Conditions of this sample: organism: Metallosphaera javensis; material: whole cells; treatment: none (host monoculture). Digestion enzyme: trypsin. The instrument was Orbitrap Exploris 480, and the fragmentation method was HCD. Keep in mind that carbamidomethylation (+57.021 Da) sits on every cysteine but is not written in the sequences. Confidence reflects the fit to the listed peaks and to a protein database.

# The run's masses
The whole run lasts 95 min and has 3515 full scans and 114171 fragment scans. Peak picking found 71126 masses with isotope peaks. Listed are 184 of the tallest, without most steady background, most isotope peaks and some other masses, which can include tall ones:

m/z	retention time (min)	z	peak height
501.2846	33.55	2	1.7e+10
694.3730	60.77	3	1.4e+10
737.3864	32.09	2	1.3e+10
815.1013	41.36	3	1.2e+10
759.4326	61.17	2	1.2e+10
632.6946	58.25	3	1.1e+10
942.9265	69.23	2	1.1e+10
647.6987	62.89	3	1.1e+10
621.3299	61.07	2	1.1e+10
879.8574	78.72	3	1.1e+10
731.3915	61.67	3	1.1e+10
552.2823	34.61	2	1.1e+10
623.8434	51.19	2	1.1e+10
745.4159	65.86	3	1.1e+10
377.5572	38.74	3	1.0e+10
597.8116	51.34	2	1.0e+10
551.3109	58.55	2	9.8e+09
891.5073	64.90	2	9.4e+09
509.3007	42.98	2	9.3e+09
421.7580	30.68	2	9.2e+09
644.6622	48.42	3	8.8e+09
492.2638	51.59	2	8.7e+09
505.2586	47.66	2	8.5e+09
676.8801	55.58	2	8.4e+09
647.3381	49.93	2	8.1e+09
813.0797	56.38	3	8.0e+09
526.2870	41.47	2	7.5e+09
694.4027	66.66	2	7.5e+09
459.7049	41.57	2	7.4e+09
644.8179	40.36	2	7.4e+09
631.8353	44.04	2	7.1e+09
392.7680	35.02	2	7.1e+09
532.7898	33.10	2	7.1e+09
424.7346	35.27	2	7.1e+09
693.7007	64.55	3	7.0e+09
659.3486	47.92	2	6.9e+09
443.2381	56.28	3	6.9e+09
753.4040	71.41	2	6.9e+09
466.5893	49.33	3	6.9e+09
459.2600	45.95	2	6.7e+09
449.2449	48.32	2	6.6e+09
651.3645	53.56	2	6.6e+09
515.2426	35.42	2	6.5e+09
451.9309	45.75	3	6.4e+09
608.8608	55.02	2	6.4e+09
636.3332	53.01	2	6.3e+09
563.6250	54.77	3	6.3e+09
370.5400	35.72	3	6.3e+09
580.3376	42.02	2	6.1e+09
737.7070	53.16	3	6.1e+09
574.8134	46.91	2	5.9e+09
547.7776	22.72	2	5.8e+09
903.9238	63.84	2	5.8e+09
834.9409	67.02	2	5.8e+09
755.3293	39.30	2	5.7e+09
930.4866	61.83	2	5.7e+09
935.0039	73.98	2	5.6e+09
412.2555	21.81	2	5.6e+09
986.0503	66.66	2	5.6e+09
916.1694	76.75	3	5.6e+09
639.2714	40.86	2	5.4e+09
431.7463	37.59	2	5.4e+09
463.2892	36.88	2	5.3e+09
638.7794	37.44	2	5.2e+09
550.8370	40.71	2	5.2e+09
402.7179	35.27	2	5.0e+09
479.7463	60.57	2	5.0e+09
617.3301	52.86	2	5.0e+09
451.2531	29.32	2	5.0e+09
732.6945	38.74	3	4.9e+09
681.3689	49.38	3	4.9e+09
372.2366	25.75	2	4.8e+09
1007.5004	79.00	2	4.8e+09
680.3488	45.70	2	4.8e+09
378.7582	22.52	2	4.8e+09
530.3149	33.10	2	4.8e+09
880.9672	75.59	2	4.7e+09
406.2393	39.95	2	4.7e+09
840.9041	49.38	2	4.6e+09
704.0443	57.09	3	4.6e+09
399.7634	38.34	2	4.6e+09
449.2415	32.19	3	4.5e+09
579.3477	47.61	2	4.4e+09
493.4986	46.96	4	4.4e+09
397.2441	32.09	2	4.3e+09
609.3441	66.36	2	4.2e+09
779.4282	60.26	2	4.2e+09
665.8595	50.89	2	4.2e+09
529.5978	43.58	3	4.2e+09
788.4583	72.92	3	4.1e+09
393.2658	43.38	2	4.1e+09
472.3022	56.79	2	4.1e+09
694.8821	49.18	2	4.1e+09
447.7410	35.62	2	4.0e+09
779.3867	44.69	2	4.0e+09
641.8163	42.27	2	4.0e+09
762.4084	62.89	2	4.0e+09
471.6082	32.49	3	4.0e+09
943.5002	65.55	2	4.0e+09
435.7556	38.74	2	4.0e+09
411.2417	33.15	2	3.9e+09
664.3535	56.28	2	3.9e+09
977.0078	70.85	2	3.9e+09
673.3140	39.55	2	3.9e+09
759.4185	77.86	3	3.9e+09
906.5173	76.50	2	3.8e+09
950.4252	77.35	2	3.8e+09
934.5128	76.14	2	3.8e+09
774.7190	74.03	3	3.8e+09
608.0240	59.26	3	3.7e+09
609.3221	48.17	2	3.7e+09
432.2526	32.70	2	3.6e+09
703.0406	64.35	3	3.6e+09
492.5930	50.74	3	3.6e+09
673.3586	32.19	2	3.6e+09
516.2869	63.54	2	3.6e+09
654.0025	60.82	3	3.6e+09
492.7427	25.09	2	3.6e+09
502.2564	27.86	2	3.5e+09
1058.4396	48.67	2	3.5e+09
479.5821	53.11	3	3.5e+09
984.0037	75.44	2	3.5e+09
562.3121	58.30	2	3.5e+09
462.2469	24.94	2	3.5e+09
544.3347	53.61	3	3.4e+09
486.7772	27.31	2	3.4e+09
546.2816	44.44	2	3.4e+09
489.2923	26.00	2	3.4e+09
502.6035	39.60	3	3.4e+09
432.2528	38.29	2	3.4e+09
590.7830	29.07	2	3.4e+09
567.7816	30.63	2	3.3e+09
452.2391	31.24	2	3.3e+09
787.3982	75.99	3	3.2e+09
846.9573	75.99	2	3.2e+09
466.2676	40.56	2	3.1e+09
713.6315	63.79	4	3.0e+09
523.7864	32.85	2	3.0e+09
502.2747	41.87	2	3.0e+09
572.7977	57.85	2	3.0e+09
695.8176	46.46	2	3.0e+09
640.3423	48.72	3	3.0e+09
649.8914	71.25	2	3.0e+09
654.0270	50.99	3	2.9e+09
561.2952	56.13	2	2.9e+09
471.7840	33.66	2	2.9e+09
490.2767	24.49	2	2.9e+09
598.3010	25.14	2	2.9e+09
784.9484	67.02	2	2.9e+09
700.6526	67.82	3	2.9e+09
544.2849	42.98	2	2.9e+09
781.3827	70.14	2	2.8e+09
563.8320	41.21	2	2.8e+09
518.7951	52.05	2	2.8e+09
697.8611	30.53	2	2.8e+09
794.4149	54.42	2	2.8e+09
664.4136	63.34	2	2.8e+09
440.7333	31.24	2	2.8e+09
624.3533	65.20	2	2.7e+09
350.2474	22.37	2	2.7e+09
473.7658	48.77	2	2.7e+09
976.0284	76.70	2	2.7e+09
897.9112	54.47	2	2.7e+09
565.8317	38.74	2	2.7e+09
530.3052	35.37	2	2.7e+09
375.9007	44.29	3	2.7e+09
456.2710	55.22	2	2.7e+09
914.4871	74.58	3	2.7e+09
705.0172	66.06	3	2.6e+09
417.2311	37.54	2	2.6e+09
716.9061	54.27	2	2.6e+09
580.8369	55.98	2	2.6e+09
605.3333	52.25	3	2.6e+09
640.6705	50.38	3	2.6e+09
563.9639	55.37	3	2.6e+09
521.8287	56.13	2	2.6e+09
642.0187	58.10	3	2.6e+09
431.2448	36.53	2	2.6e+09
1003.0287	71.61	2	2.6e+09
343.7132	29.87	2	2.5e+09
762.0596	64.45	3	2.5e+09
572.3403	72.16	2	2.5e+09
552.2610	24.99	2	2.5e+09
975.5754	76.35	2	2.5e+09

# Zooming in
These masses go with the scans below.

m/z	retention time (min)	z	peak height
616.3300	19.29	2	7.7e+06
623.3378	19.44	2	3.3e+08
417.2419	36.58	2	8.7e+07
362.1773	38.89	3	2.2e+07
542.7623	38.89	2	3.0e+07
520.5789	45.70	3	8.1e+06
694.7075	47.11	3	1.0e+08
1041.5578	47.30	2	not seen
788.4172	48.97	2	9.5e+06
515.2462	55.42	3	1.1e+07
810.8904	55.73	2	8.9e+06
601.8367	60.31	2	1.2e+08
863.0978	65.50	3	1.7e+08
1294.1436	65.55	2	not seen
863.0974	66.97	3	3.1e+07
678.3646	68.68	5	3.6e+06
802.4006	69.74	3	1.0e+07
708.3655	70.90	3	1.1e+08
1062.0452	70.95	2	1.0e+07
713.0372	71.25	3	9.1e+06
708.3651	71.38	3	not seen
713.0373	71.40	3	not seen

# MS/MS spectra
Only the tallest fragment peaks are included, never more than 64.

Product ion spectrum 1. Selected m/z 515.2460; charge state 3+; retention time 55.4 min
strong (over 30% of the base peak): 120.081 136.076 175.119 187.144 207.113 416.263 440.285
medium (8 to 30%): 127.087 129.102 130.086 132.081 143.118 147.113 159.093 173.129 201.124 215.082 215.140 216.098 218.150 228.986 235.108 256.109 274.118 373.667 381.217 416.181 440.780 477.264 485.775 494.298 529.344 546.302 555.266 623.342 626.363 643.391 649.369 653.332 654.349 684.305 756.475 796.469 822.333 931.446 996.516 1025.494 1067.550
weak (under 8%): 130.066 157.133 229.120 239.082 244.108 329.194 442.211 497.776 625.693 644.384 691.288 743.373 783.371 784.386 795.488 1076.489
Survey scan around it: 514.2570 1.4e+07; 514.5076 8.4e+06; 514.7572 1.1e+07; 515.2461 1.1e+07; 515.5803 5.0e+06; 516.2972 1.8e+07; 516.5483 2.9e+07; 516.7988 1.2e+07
Candidates:
  FSFHDGMVELYAK | 0.99
Matched peaks: 147.113 (y1) | 218.150 (y2) | 381.217 (y3) | 494.298 (y4) | 623.342 (y5) | 1025.494 (y9) | 235.108 (b2) | 691.288 (b6) | 822.333 (b7) | 129.102 (y1-H2O) | 130.086 (y1-NH3) | 201.124 (y2-NH3) | 477.264 (y4-NH3) | 207.113 (a2) | 120.081 (immonium F) | 136.076 (immonium Y)

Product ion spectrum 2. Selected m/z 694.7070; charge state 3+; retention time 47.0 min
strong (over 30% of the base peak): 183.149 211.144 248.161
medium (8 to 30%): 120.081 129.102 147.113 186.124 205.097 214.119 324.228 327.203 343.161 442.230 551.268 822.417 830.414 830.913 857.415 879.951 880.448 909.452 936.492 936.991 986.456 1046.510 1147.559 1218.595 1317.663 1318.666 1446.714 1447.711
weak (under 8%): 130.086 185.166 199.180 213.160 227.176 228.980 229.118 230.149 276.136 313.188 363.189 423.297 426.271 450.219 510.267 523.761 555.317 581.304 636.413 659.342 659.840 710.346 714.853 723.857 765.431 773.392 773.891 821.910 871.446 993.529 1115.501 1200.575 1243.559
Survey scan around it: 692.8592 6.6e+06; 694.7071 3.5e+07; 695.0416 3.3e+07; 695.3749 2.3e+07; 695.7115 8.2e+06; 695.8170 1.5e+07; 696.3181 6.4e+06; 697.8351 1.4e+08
Candidates:
  PLIVNVEVATHSGTITSDTK | 0.99
Matched peaks: 147.113 (y1) | 248.161 (y2) | 363.189 (y3) | 450.219 (y4) | 551.268 (y5) | 276.136 (y5++) | 822.417 (y8) | 909.452 (y9) | 1046.510 (y10) | 523.761 (y10++) | 1147.559 (y11) | 1218.595 (y12) | 1317.663 (y13) | 659.342 (y13++) | 1446.714 (y14) | 723.857 (y14++) | 773.392 (y15++) | 830.414 (y16++) | 879.951 (y17++) | 936.492 (y18++) | 211.144 (b2) | 324.228 (b3) | 423.297 (b4) | 636.413 (b6) | 129.102 (y1-H2O) | 130.086 (y1-NH3) | 230.149 (y2-H2O) | 1200.575 (y12-H2O) | 714.853 (y14-H2O++) | 183.149 (a2) | 185.166 (int IV-CO) | 186.124 (int VN-CO) | 199.180 (int LI-CO) | 213.160 (int IV) | 214.119 (int VN) | 227.176 (int LI) | 229.118 (int VE) | 313.188 (int VNV) | 327.203 (int IVN) | 343.161 (int NVE) | 426.271 (int IVNV) | 442.230 (int VNVE) | 659.840 (y13++ iso1) | 773.891 (y15++ iso1) | 830.913 (y16++ iso1) | 880.448 (y17++ iso1) | 936.991 (y18++ iso1) | 1318.666 (y13 iso1) | 1447.711 (y14 iso1)

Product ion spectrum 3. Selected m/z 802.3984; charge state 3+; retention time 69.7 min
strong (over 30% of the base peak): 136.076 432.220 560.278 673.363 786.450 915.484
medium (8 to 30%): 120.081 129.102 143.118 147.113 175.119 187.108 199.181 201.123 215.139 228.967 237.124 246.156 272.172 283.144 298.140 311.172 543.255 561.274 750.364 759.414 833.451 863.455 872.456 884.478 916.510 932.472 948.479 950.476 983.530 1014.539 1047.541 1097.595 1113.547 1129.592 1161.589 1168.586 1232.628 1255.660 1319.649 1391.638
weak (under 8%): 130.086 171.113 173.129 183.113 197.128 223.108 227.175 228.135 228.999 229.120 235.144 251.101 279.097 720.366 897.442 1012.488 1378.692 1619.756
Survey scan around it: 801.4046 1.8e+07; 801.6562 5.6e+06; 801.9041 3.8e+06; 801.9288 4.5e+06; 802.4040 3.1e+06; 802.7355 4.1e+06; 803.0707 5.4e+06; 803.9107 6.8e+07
Candidates:
  TKYEDLLSYYDVELIQGEAR | 0.98
Matched peaks: 175.119 (y1) | 246.156 (y2) | 432.220 (y4) | 560.278 (y5) | 673.363 (y6) | 786.450 (y7) | 915.484 (y8) | 1014.539 (y9) | 1129.592 (y10) | 750.364 (b6) | 863.455 (b7) | 950.476 (b8) | 1113.547 (b9) | 1391.638 (b11) | 1619.756 (b13) | 543.255 (y5-NH3) | 932.472 (b8-H2O) | 173.129 (int LS-CO) | 183.113 (int LS-H2O) | 199.181 (int LL-CO) | 201.123 (int LS) | 223.108 (int SY-CO) | 227.175 (int LL) | 229.120 (int DL) | 251.101 (int SY) | 279.097 (int YD) | 136.076 (immonium Y)

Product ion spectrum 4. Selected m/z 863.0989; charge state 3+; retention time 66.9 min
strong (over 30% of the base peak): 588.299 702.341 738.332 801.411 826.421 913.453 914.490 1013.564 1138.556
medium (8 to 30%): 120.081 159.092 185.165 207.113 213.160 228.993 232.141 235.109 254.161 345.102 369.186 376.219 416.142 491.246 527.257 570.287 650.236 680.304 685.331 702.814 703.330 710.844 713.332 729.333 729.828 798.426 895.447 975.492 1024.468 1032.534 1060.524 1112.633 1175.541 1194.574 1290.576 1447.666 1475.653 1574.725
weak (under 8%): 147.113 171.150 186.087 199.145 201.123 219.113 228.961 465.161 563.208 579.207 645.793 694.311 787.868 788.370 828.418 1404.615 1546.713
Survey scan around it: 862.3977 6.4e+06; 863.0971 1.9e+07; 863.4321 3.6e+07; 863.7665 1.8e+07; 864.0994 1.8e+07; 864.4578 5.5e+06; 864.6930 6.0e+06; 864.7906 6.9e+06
Candidates:
  RPDGTWISFDDNAVVIVNPDGTAK | 0.99
Matched peaks: 147.113 (y1) | 376.219 (y4) | 491.246 (y5) | 588.299 (y6) | 702.341 (y7) | 801.411 (y8) | 914.490 (y9) | 1013.564 (y10) | 1112.633 (y11) | 254.161 (b2) | 369.186 (b3) | 527.257 (b5) | 713.332 (b6) | 826.421 (b7) | 913.453 (b8) | 1060.524 (b9) | 1175.541 (b10) | 1290.576 (b11) | 645.793 (b11++) | 1404.615 (b12) | 702.814 (b12++) | 1475.653 (b13) | 738.332 (b13++) | 1574.725 (b14) | 787.868 (b14++) | 201.123 (y2-NH3) | 570.287 (y6-H2O) | 895.447 (b8-H2O) | 729.333 (b13-H2O++) | 798.426 (a7) | 1447.666 (a13) | 171.150 (int VV-CO) | 185.165 (int VI-CO) | 186.087 (int NA) | 199.145 (int VV) | 207.113 (int SF-CO) | 213.160 (int VI) | 235.109 (int SF) | 345.102 (int DDN) | 416.142 (int DDNA) | 465.161 (int SFDD) | 120.081 (immonium F) | 159.092 (immonium W) | 729.828 (b13-H2O++ iso1) | 788.370 (b14++ iso1)

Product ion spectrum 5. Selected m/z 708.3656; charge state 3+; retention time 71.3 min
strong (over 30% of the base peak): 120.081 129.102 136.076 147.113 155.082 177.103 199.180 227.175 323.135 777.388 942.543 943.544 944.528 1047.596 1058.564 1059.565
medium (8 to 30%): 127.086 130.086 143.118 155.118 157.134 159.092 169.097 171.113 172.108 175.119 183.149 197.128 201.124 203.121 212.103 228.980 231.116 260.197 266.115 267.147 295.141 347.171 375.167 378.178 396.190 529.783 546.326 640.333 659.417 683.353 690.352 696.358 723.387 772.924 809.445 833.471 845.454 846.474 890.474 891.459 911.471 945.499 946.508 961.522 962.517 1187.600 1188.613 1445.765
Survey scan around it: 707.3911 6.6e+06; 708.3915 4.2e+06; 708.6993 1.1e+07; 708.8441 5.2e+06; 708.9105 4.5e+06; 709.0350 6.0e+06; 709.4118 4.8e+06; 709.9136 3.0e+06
Candidates:
  GFPGGYVGLDLTHLGESYIK | 0.90
Matched peaks: 147.113 (y1) | 260.197 (y2) | 696.358 (y6) | 809.445 (y7) | 946.508 (y8) | 1445.765 (y13) | 723.387 (y13++) | 772.924 (y14++) | 911.471 (y17++) | 640.333 (y18+++) | 129.102 (y1-H2O) | 130.086 (y1-NH3) | 845.454 (y15-H2O++) | 177.103 (a2) | 212.103 (int PGG) | 375.167 (int PGGY) | 120.081 (immonium F) | 136.076 (immonium Y)

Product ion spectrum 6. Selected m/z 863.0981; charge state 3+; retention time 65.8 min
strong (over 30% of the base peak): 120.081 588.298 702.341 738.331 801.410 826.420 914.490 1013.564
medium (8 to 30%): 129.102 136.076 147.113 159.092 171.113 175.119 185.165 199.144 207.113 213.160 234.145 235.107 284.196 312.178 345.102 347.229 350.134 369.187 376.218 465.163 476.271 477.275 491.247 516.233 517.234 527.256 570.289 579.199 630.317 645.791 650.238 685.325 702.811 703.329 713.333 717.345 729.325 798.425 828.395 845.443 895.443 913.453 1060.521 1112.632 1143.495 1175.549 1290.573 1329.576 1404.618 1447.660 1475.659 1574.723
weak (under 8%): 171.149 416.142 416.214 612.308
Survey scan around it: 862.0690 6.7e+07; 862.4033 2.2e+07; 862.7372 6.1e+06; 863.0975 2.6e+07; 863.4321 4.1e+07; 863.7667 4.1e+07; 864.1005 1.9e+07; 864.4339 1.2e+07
The same precursor as scan 4. The peaks in common include that scan's y4, y5, y6, y7, y8, y9, y10 and y11.
Candidates:
  RPDGTWISFDDNAVVIVNPDGTAK | 0.99
Matched peaks: 147.113 (y1) | 376.218 (y4) | 491.247 (y5) | 588.298 (y6) | 702.341 (y7) | 801.410 (y8) | 914.490 (y9) | 1013.564 (y10) | 1112.632 (y11) | 369.187 (b3) | 527.256 (b5) | 713.333 (b6) | 826.420 (b7) | 913.453 (b8) | 1060.521 (b9) | 1175.549 (b10) | 1290.573 (b11) | 645.791 (b11++) | 1404.618 (b12) | 702.811 (b12++) | 1475.659 (b13) | 738.331 (b13++) | 1574.723 (b14) | 129.102 (y1-H2O) | 570.289 (y6-H2O) | 895.443 (b8-H2O) | 729.325 (b13-H2O++) | 828.395 (b15-H2O++) | 798.425 (a7) | 1447.660 (a13) | 171.113 (int AV) | 171.149 (int VV-CO) | 185.165 (int VI-CO) | 199.144 (int VV) | 207.113 (int SF-CO) | 213.160 (int VI) | 235.107 (int SF) | 345.102 (int DDN) | 350.134 (int SFD) | 416.142 (int DDNA) | 465.163 (int SFDD) | 120.081 (immonium F) | 159.092 (immonium W)

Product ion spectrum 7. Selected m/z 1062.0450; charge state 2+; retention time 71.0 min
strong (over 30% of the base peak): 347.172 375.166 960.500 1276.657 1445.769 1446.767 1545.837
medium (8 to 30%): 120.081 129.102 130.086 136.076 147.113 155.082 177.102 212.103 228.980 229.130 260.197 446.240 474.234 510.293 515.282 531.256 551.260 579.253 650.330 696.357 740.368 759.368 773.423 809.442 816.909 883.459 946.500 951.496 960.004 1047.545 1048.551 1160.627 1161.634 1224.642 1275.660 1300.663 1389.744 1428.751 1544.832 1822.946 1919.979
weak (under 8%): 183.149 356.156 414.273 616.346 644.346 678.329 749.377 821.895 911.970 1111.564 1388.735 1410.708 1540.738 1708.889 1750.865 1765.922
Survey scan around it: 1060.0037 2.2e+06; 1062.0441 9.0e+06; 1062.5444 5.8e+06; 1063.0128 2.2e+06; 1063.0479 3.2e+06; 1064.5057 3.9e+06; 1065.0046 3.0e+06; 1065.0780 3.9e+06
Same neutral mass as scan 5, at another charge and at about the same time. Shared peaks include that scan's y1, y2, y6, y7, y8 and y13.
Candidates:
  GFPGGYVGLDLTHLGESYIK | 0.99
Matched peaks: 147.113 (y1) | 260.197 (y2) | 510.293 (y4) | 696.357 (y6) | 809.442 (y7) | 946.500 (y8) | 1047.545 (y9) | 1160.627 (y10) | 1275.660 (y11) | 1388.735 (y12) | 1445.769 (y13) | 1544.832 (y14) | 960.004 (y18++) | 579.253 (b6) | 678.329 (b7) | 129.102 (y1-H2O) | 130.086 (y1-NH3) | 1428.751 (y13-NH3) | 951.496 (y18-NH3++) | 177.102 (a2) | 551.260 (a6) | 650.330 (a7) | 212.103 (int PGG) | 375.166 (int PGGY) | 474.234 (int PGGYV) | 531.256 (int PGGYVG) | 120.081 (immonium F) | 136.076 (immonium Y) | 1048.551 (y9 iso1) | 1161.634 (y10 iso1)

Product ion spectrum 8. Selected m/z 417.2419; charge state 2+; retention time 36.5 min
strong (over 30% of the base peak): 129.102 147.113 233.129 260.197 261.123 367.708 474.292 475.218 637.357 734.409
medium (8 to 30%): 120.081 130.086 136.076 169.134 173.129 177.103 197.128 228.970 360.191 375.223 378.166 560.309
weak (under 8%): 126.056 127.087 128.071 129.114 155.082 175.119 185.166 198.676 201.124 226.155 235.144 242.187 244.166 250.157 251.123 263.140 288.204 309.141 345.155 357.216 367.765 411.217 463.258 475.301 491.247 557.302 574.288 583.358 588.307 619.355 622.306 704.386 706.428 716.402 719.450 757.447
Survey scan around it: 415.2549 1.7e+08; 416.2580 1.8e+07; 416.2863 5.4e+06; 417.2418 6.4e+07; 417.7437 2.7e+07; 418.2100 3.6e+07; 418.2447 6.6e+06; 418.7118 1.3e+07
Candidates:
  VPYVDLK | 0.99
Matched peaks: 147.113 (y1) | 260.197 (y2) | 375.223 (y3) | 474.292 (y4) | 637.357 (y5) | 734.409 (y6) | 367.708 (y6++) | 197.128 (b2) | 360.191 (b3) | 574.288 (b5) | 129.102 (y1-H2O) | 130.086 (y1-NH3) | 242.187 (y2-H2O) | 357.216 (y3-H2O) | 716.402 (y6-H2O) | 169.134 (a2) | 233.129 (int PY-CO) | 235.144 (int YV-CO) | 261.123 (int PY) | 263.140 (int YV) | 378.166 (int YVD) | 475.218 (int PYVD) | 491.247 (int YVDL) | 588.307 (int PYVDL) | 136.076 (immonium Y)

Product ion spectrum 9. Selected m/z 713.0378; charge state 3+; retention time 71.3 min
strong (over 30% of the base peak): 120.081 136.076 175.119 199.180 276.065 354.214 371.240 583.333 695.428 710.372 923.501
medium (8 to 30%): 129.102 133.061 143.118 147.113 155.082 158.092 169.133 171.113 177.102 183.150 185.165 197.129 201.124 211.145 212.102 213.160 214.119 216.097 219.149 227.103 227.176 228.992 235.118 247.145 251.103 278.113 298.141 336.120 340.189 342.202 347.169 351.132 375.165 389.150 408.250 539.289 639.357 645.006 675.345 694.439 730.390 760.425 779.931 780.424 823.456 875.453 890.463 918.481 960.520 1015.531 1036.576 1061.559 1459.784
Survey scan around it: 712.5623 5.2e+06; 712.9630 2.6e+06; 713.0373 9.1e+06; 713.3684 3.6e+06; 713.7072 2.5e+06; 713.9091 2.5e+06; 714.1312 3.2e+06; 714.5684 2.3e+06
Candidates:
  GFPGGYVGLDLTHLGE[+14.0157]SYIK | 0.35
Matched peaks: 147.113 (y1) | 710.372 (y6) | 823.456 (y7) | 960.520 (y8) | 1061.559 (y9) | 1459.784 (y13) | 730.390 (y13++) | 779.931 (y14++) | 918.481 (y17++) | 645.006 (y18+++) | 129.102 (y1-H2O) | 177.102 (a2) | 212.102 (int PGG) | 278.113 (int GGY) | 342.202 (int LDL) | 375.165 (int PGGY) | 120.081 (immonium F) | 136.076 (immonium Y)

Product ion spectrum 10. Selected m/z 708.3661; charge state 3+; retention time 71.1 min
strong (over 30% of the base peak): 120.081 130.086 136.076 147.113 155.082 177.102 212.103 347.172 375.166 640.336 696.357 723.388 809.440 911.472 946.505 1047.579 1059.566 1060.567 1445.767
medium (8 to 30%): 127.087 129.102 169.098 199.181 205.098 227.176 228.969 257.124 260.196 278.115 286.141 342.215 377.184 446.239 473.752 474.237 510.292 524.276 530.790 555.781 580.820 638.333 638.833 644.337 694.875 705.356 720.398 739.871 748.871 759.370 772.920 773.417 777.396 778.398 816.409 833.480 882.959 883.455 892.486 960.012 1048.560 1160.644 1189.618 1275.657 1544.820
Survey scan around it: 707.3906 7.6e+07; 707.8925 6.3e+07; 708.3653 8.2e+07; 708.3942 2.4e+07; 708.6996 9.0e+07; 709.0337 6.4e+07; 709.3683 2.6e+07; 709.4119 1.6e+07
Same neutral mass as scan 7, in a different charge state and at about the same time. Shared peaks include that scan's y4, y6, y7, y8, y10, y11, y13 and y14.
Candidates:
  GFPGGYVGLDLTHLGESYIK | 0.99
Matched peaks: 147.113 (y1) | 260.196 (y2) | 510.292 (y4) | 696.357 (y6) | 809.440 (y7) | 946.505 (y8) | 473.752 (y8++) | 524.276 (y9++) | 1160.644 (y10) | 580.820 (y10++) | 1275.657 (y11) | 638.333 (y11++) | 694.875 (y12++) | 1445.767 (y13) | 723.388 (y13++) | 1544.820 (y14) | 772.920 (y14++) | 882.959 (y16++) | 911.472 (y17++) | 640.336 (y18+++) | 205.098 (b2) | 129.102 (y1-H2O) | 130.086 (y1-NH3) | 705.356 (b14-H2O++) | 177.102 (a2) | 127.087 (int PG-CO) | 155.082 (int PG) | 212.103 (int PGG) | 278.115 (int GGY) | 286.141 (int GLD) | 375.166 (int PGGY) | 377.184 (int GGYV) | 474.237 (int PGGYV) | 120.081 (immonium F) | 136.076 (immonium Y) | 638.833 (y11++ iso1) | 773.417 (y14++ iso1) | 883.455 (y16++ iso1)

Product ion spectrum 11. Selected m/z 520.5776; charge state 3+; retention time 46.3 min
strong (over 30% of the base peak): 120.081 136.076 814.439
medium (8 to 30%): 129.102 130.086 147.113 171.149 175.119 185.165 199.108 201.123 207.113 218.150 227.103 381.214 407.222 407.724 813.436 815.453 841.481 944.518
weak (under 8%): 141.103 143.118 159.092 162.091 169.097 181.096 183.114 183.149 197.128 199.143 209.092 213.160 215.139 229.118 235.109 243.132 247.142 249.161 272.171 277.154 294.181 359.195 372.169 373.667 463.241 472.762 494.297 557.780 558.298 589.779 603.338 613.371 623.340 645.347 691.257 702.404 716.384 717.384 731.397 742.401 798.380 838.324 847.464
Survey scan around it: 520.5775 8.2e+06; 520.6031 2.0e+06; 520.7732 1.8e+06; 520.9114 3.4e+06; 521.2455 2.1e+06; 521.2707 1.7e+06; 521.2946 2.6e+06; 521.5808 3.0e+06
Relative to scan 1, the neutral mass is about 15.99 Da heavier. The peaks in common include that scan's b2, y1, y2, y3, y4 and y5. Shifted by that mass: that scan's b7 to 838.324.
Candidates:
  FSFHDGM[+15.9949]VELYAK | 0.98
Matched peaks: 147.113 (y1) | 218.150 (y2) | 381.214 (y3) | 494.297 (y4) | 623.340 (y5) | 589.779 (y10++) | 235.109 (b2) | 838.324 (b7) | 129.102 (y1-H2O) | 130.086 (y1-NH3) | 201.123 (y2-NH3) | 557.780 (y10-CH4SO++) | 207.113 (a2) | 372.169 (int SFH) | 120.081 (immonium F) | 136.076 (immonium Y)

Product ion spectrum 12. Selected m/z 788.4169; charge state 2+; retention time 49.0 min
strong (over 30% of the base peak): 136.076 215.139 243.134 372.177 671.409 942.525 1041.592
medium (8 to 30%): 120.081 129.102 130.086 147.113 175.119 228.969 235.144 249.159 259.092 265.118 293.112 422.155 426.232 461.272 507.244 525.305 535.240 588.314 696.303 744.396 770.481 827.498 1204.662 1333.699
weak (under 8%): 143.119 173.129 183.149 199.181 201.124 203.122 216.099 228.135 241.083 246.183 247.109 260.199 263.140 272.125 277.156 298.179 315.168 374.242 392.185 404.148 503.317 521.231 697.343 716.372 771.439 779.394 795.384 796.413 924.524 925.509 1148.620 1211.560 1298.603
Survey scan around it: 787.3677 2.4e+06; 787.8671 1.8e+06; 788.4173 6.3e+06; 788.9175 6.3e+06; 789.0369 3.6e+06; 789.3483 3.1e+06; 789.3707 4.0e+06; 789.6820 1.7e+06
Candidates:
  VE[+14.0157]EYVNGVPVSELK | 0.40
Matched peaks: 147.113 (y1) | 260.199 (y2) | 942.525 (y9) | 1041.592 (y10) | 1204.662 (y11) | 1333.699 (y12) | 243.134 (b2) | 372.177 (b3) | 535.240 (b4) | 129.102 (y1-H2O) | 130.086 (y1-NH3) | 215.139 (a2) | 507.244 (a4) | 235.144 (int YV-CO) | 263.140 (int YV) | 265.118 (int EY-CO) | 293.112 (int EY) | 392.185 (int EYV) | 136.076 (immonium Y)

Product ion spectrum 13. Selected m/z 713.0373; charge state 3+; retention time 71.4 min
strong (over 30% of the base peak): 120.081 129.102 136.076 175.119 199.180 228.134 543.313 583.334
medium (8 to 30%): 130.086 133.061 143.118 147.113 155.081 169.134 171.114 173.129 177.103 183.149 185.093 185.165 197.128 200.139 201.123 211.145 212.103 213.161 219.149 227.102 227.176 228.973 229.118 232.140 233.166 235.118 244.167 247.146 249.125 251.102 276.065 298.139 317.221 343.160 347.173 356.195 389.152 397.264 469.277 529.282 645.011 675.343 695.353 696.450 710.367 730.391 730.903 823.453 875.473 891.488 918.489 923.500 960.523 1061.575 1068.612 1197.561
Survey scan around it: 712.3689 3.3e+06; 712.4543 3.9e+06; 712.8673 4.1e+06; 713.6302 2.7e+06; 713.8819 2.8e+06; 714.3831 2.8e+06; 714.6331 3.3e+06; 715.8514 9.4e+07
Candidates:
  GFPGGYVGLDLTHLGE[+14.0157]SYIK | 0.35
Matched peaks: 147.113 (y1) | 710.367 (y6) | 823.453 (y7) | 960.523 (y8) | 1061.575 (y9) | 730.391 (y13++) | 918.489 (y17++) | 645.011 (y18+++) | 129.102 (y1-H2O) | 130.086 (y1-NH3) | 347.173 (y6-NH3++) | 177.103 (a2) | 212.103 (int PGG) | 120.081 (immonium F) | 136.076 (immonium Y)

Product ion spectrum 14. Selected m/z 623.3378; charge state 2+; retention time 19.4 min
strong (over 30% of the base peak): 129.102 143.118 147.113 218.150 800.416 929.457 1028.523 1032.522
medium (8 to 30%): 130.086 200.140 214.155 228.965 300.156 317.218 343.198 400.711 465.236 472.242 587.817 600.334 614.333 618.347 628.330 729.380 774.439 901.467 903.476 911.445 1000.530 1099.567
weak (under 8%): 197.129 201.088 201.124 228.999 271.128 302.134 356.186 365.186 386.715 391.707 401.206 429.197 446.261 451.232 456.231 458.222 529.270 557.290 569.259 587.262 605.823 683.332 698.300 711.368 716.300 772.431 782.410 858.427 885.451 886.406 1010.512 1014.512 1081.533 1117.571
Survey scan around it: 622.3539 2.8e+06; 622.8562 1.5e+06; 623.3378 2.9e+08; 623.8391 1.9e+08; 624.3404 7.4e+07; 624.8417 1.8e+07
Candidates: no confident match

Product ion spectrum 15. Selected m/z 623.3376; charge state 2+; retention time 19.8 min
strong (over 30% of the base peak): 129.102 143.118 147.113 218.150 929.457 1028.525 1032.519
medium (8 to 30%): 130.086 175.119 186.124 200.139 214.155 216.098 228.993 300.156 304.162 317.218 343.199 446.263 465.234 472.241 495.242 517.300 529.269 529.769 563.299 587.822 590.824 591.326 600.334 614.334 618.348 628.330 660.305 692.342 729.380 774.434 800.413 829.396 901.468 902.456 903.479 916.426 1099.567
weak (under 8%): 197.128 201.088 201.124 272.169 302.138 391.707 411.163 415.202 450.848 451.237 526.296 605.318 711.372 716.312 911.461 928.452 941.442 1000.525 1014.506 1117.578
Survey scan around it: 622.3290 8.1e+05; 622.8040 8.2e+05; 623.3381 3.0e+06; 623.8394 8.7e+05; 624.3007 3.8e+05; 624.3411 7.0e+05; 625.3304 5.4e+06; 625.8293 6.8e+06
Candidates: none found

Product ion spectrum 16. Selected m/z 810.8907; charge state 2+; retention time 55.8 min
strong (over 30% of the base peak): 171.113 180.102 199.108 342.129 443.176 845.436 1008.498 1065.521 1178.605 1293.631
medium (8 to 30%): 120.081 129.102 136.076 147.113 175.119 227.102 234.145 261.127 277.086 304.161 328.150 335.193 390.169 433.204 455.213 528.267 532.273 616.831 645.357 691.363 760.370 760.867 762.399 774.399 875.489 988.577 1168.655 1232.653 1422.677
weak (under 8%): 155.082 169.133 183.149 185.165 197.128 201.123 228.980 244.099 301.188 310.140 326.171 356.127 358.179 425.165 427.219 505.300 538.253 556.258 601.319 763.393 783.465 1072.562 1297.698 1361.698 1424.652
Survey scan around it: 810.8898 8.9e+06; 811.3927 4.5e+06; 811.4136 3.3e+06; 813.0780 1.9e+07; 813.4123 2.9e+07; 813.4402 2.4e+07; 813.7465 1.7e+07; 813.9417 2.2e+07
Candidates:
  TPEDLGYAELVEER | 0.99
Matched peaks: 175.119 (y1) | 304.161 (y2) | 433.204 (y3) | 532.273 (y4) | 645.357 (y5) | 774.399 (y6) | 845.436 (y7) | 1008.498 (y8) | 1065.521 (y9) | 1178.605 (y10) | 1293.631 (y11) | 1422.677 (y12) | 760.370 (y13++) | 199.108 (b2) | 328.150 (b3) | 443.176 (b4) | 556.258 (b5) | 310.140 (b3-H2O) | 425.165 (b4-H2O) | 538.253 (b5-H2O) | 171.113 (a2) | 528.267 (a5) | 227.102 (int PE) | 342.129 (int PED) | 455.213 (int PEDL) | 136.076 (immonium Y) | 760.867 (y13++ iso1)

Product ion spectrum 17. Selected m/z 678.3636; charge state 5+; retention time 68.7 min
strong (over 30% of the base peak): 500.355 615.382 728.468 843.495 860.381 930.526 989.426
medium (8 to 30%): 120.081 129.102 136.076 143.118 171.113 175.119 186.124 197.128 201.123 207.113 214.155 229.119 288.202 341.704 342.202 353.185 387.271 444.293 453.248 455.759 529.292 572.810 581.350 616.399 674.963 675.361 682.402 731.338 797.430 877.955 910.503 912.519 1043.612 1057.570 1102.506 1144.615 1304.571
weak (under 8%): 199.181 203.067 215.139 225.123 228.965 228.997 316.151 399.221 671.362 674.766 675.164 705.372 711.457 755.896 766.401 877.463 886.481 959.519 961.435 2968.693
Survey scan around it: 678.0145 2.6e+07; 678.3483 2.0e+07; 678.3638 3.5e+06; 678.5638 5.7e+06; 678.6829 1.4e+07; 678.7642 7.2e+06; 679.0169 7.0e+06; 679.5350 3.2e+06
Candidates: none found

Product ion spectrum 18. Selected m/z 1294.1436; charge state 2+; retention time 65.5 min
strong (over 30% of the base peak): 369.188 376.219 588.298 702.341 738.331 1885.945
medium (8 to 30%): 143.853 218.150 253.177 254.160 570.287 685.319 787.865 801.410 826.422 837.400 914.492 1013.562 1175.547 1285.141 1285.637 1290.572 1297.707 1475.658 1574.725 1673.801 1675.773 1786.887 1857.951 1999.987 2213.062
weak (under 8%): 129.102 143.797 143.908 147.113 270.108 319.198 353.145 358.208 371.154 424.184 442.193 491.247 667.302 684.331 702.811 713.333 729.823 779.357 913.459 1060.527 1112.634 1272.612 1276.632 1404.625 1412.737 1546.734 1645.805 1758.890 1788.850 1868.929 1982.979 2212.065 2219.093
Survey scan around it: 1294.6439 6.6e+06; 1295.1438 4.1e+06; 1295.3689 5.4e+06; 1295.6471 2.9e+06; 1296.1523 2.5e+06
Same neutral mass as scan 6, at another charge and at about the same time. The peaks in common include that scan's y4, y5, y6, y7, y8, y9, y10 and y11.
Candidates:
  RPDGTWISFDDNAVVIVNPDGTAK | 0.99
Matched peaks: 147.113 (y1) | 218.150 (y2) | 319.198 (y3) | 376.219 (y4) | 491.247 (y5) | 588.298 (y6) | 702.341 (y7) | 801.410 (y8) | 914.492 (y9) | 1013.562 (y10) | 1112.634 (y11) | 1297.707 (y13) | 1412.737 (y14) | 2219.093 (y21) | 254.160 (b2) | 369.188 (b3) | 713.333 (b6) | 826.422 (b7) | 913.459 (b8) | 1060.527 (b9) | 1175.547 (b10) | 1290.572 (b11) | 1404.625 (b12) | 702.811 (b12++) | 1475.658 (b13) | 738.331 (b13++) | 1574.725 (b14) | 787.865 (b14++) | 1673.801 (b15) | 837.400 (b15++) | 1786.887 (b16) | 1885.945 (b17) | 1999.987 (b18) | 2212.065 (b20) | 129.102 (y1-H2O) | 358.208 (y4-H2O) | 570.287 (y6-H2O) | 684.331 (y7-H2O) | 685.319 (y7-NH3) | 729.823 (b13-NH3++) | 779.357 (b14-NH3++) | 1868.929 (b17-NH3) | 1546.734 (a14) | 1645.805 (a15) | 1758.890 (a16) | 1857.951 (a17) | 1285.141 (precursor-H2O++) | 1285.637 (precursor-NH3++) | 270.108 (int PDG) | 371.154 (int PDGT) | 442.193 (int PDGTA) | 2213.062 (b20 iso1)

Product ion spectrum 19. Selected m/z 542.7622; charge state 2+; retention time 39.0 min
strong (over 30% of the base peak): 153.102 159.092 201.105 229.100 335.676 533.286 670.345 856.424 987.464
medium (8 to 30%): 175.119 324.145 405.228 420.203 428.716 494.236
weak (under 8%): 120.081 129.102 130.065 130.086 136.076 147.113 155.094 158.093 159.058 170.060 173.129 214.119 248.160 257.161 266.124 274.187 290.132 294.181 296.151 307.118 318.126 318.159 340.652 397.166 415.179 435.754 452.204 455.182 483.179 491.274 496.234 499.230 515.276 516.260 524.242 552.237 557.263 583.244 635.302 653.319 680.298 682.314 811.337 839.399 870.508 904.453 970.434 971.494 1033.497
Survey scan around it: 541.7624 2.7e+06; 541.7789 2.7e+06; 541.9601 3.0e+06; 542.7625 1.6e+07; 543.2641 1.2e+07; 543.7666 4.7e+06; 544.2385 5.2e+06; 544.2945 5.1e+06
Candidates:
  PMWHQMVR | 0.99
Matched peaks: 175.119 (y1) | 274.187 (y2) | 405.228 (y3) | 533.286 (y4) | 670.345 (y5) | 335.676 (y5++) | 856.424 (y6) | 428.716 (y6++) | 987.464 (y7) | 494.236 (y7++) | 229.100 (b2) | 415.179 (b3) | 552.237 (b4) | 680.298 (b5) | 340.652 (b5++) | 811.337 (b6) | 158.093 (y1-NH3) | 257.161 (y2-NH3) | 515.276 (y4-H2O) | 516.260 (y4-NH3) | 653.319 (y5-NH3) | 839.399 (y6-NH3) | 420.203 (y6-NH3++) | 970.434 (y7-NH3) | 397.166 (b3-H2O) | 201.105 (a2) | 524.242 (a4) | 266.124 (int HQ) | 290.132 (int MW-CO) | 296.151 (int WH-CO) | 318.126 (int MW) | 324.145 (int WH) | 452.204 (int WHQ) | 455.182 (int MWH) | 496.234 (int HQMV) | 583.244 (int MWHQ) | 159.092 (immonium W)

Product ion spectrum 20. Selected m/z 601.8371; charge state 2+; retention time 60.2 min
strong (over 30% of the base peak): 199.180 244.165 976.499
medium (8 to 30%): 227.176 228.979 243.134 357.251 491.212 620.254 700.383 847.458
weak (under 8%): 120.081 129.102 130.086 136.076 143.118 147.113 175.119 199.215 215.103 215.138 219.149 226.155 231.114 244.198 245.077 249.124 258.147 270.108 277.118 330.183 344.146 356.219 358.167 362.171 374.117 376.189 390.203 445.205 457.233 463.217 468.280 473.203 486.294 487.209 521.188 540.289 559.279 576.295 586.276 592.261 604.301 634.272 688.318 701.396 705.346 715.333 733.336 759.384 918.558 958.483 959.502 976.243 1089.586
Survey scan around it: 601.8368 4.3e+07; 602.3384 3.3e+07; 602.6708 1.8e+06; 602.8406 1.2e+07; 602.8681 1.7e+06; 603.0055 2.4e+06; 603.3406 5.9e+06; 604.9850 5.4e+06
Candidates:
  IIEFVDELPK | 0.99
Matched peaks: 147.113 (y1) | 244.165 (y2) | 357.251 (y3) | 486.294 (y4) | 700.383 (y6) | 847.458 (y7) | 976.499 (y8) | 1089.586 (y9) | 227.176 (b2) | 356.219 (b3) | 959.502 (b8) | 129.102 (y1-H2O) | 130.086 (y1-NH3) | 226.155 (y2-H2O) | 468.280 (y4-H2O) | 958.483 (y8-H2O) | 199.180 (a2) | 215.103 (int VD) | 215.138 (int IE-CO) | 243.134 (int IE) | 245.077 (int DE) | 249.124 (int EF-CO) | 277.118 (int EF) | 344.146 (int VDE) | 362.171 (int FVD) | 376.189 (int EFV) | 390.203 (int IEF) | 457.233 (int VDEL) | 491.212 (int EFVD) | 120.081 (immonium F)

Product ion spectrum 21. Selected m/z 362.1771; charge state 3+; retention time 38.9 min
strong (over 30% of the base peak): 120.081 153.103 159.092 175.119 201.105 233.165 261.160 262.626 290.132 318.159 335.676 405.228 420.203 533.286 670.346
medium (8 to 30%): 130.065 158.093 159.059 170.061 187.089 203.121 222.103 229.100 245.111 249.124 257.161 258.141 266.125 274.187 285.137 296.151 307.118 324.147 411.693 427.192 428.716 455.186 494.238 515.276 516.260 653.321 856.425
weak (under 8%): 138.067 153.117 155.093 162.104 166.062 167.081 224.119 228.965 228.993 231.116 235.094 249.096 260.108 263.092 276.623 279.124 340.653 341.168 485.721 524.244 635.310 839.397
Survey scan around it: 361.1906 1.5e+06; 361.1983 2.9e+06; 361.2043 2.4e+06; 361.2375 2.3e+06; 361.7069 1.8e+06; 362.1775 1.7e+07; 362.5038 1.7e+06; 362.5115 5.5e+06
The same neutral mass as scan 19, at another charge and at about the same time. Shared peaks include that scan's y2, y3, y4, y5, y5++, y6, y6++ and y7++.
Candidates:
  PMWHQMVR | 0.99
Matched peaks: 175.119 (y1) | 274.187 (y2) | 405.228 (y3) | 533.286 (y4) | 670.346 (y5) | 335.676 (y5++) | 224.119 (y5+++) | 856.425 (y6) | 428.716 (y6++) | 494.238 (y7++) | 229.100 (b2) | 276.623 (b4++) | 340.653 (b5++) | 158.093 (y1-NH3) | 257.161 (y2-NH3) | 515.276 (y4-H2O) | 516.260 (y4-NH3) | 653.321 (y5-NH3) | 839.397 (y6-NH3) | 420.203 (y6-NH3++) | 485.721 (y7-NH3++) | 201.105 (a2) | 203.121 (int MV-CO) | 231.116 (int MV) | 260.108 (int QM) | 266.125 (int HQ) | 296.151 (int WH-CO) | 324.147 (int WH) | 455.186 (int MWH) | 159.092 (immonium W)

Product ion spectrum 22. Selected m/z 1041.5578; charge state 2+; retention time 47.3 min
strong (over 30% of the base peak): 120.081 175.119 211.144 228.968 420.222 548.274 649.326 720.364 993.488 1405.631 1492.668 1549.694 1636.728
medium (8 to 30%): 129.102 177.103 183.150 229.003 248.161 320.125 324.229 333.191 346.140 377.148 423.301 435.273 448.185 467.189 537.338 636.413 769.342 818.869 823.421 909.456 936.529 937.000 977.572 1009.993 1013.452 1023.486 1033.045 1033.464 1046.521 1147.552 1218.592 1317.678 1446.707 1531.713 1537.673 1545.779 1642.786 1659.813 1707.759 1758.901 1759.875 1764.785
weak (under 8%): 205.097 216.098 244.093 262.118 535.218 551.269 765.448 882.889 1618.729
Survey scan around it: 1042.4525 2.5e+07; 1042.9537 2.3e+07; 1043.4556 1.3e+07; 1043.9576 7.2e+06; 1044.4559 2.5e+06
Same neutral mass as scan 2, in a different charge state and at about the same time. Shared peaks include scan 2's y2, y5, y9, y10, y11, y12, y13 and y14.
Candidates:
  PLIVNVEVATHSGTITSDTK | 0.99
Matched peaks: 248.161 (y2) | 551.269 (y5) | 909.456 (y9) | 1046.521 (y10) | 1147.552 (y11) | 1218.592 (y12) | 1317.678 (y13) | 1446.707 (y14) | 1545.779 (y15) | 1659.813 (y16) | 1758.901 (y17) | 211.144 (b2) | 324.229 (b3) | 423.301 (b4) | 537.338 (b5) | 636.413 (b6) | 765.448 (b7) | 129.102 (y1-H2O) | 1642.786 (y16-NH3) | 183.150 (a2) | 1033.045 (precursor-NH3++)

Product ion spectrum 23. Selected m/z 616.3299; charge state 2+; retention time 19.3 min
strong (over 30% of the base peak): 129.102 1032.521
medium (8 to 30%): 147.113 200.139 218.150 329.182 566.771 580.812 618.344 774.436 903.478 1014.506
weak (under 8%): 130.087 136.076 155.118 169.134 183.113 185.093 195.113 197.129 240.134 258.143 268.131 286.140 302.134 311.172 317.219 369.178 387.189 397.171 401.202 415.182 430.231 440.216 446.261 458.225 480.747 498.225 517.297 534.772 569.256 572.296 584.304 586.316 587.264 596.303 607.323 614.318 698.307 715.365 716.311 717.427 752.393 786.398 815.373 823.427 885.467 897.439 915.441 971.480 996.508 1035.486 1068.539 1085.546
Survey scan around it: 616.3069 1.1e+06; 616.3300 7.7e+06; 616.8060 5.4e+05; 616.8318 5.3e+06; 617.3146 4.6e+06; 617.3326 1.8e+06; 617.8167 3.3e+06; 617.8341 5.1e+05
Candidates: no confident match

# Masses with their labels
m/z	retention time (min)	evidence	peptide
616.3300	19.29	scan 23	not assigned
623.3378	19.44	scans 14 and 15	not assigned
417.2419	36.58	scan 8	VPYVDLK
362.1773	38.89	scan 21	PMWHQMVR
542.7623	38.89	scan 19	PMWHQMVR
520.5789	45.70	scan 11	FSFHDGM[+15.9949]VELYAK
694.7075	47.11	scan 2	PLIVNVEVATHSGTITSDTK
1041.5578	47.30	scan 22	PLIVNVEVATHSGTITSDTK
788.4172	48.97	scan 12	VE[+14.0157]EYVNGVPVSELK (only a guess)
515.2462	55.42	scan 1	FSFHDGMVELYAK
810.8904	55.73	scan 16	TPEDLGYAELVEER
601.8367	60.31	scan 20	IIEFVDELPK
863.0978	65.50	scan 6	RPDGTWISFDDNAVVIVNPDGTAK
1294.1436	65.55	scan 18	RPDGTWISFDDNAVVIVNPDGTAK
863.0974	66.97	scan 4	RPDGTWISFDDNAVVIVNPDGTAK
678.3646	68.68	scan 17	not assigned
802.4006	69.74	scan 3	TKYEDLLSYYDVELIQGEAR
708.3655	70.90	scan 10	GFPGGYVGLDLTHLGESYIK
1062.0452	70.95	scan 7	GFPGGYVGLDLTHLGESYIK
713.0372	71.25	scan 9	GFPGGYVGLDLTHLGE[+14.0157]SYIK (only a guess)
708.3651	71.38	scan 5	GFPGGYVGLDLTHLGESYIK
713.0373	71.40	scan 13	GFPGGYVGLDLTHLGE[+14.0157]SYIK (only a guess)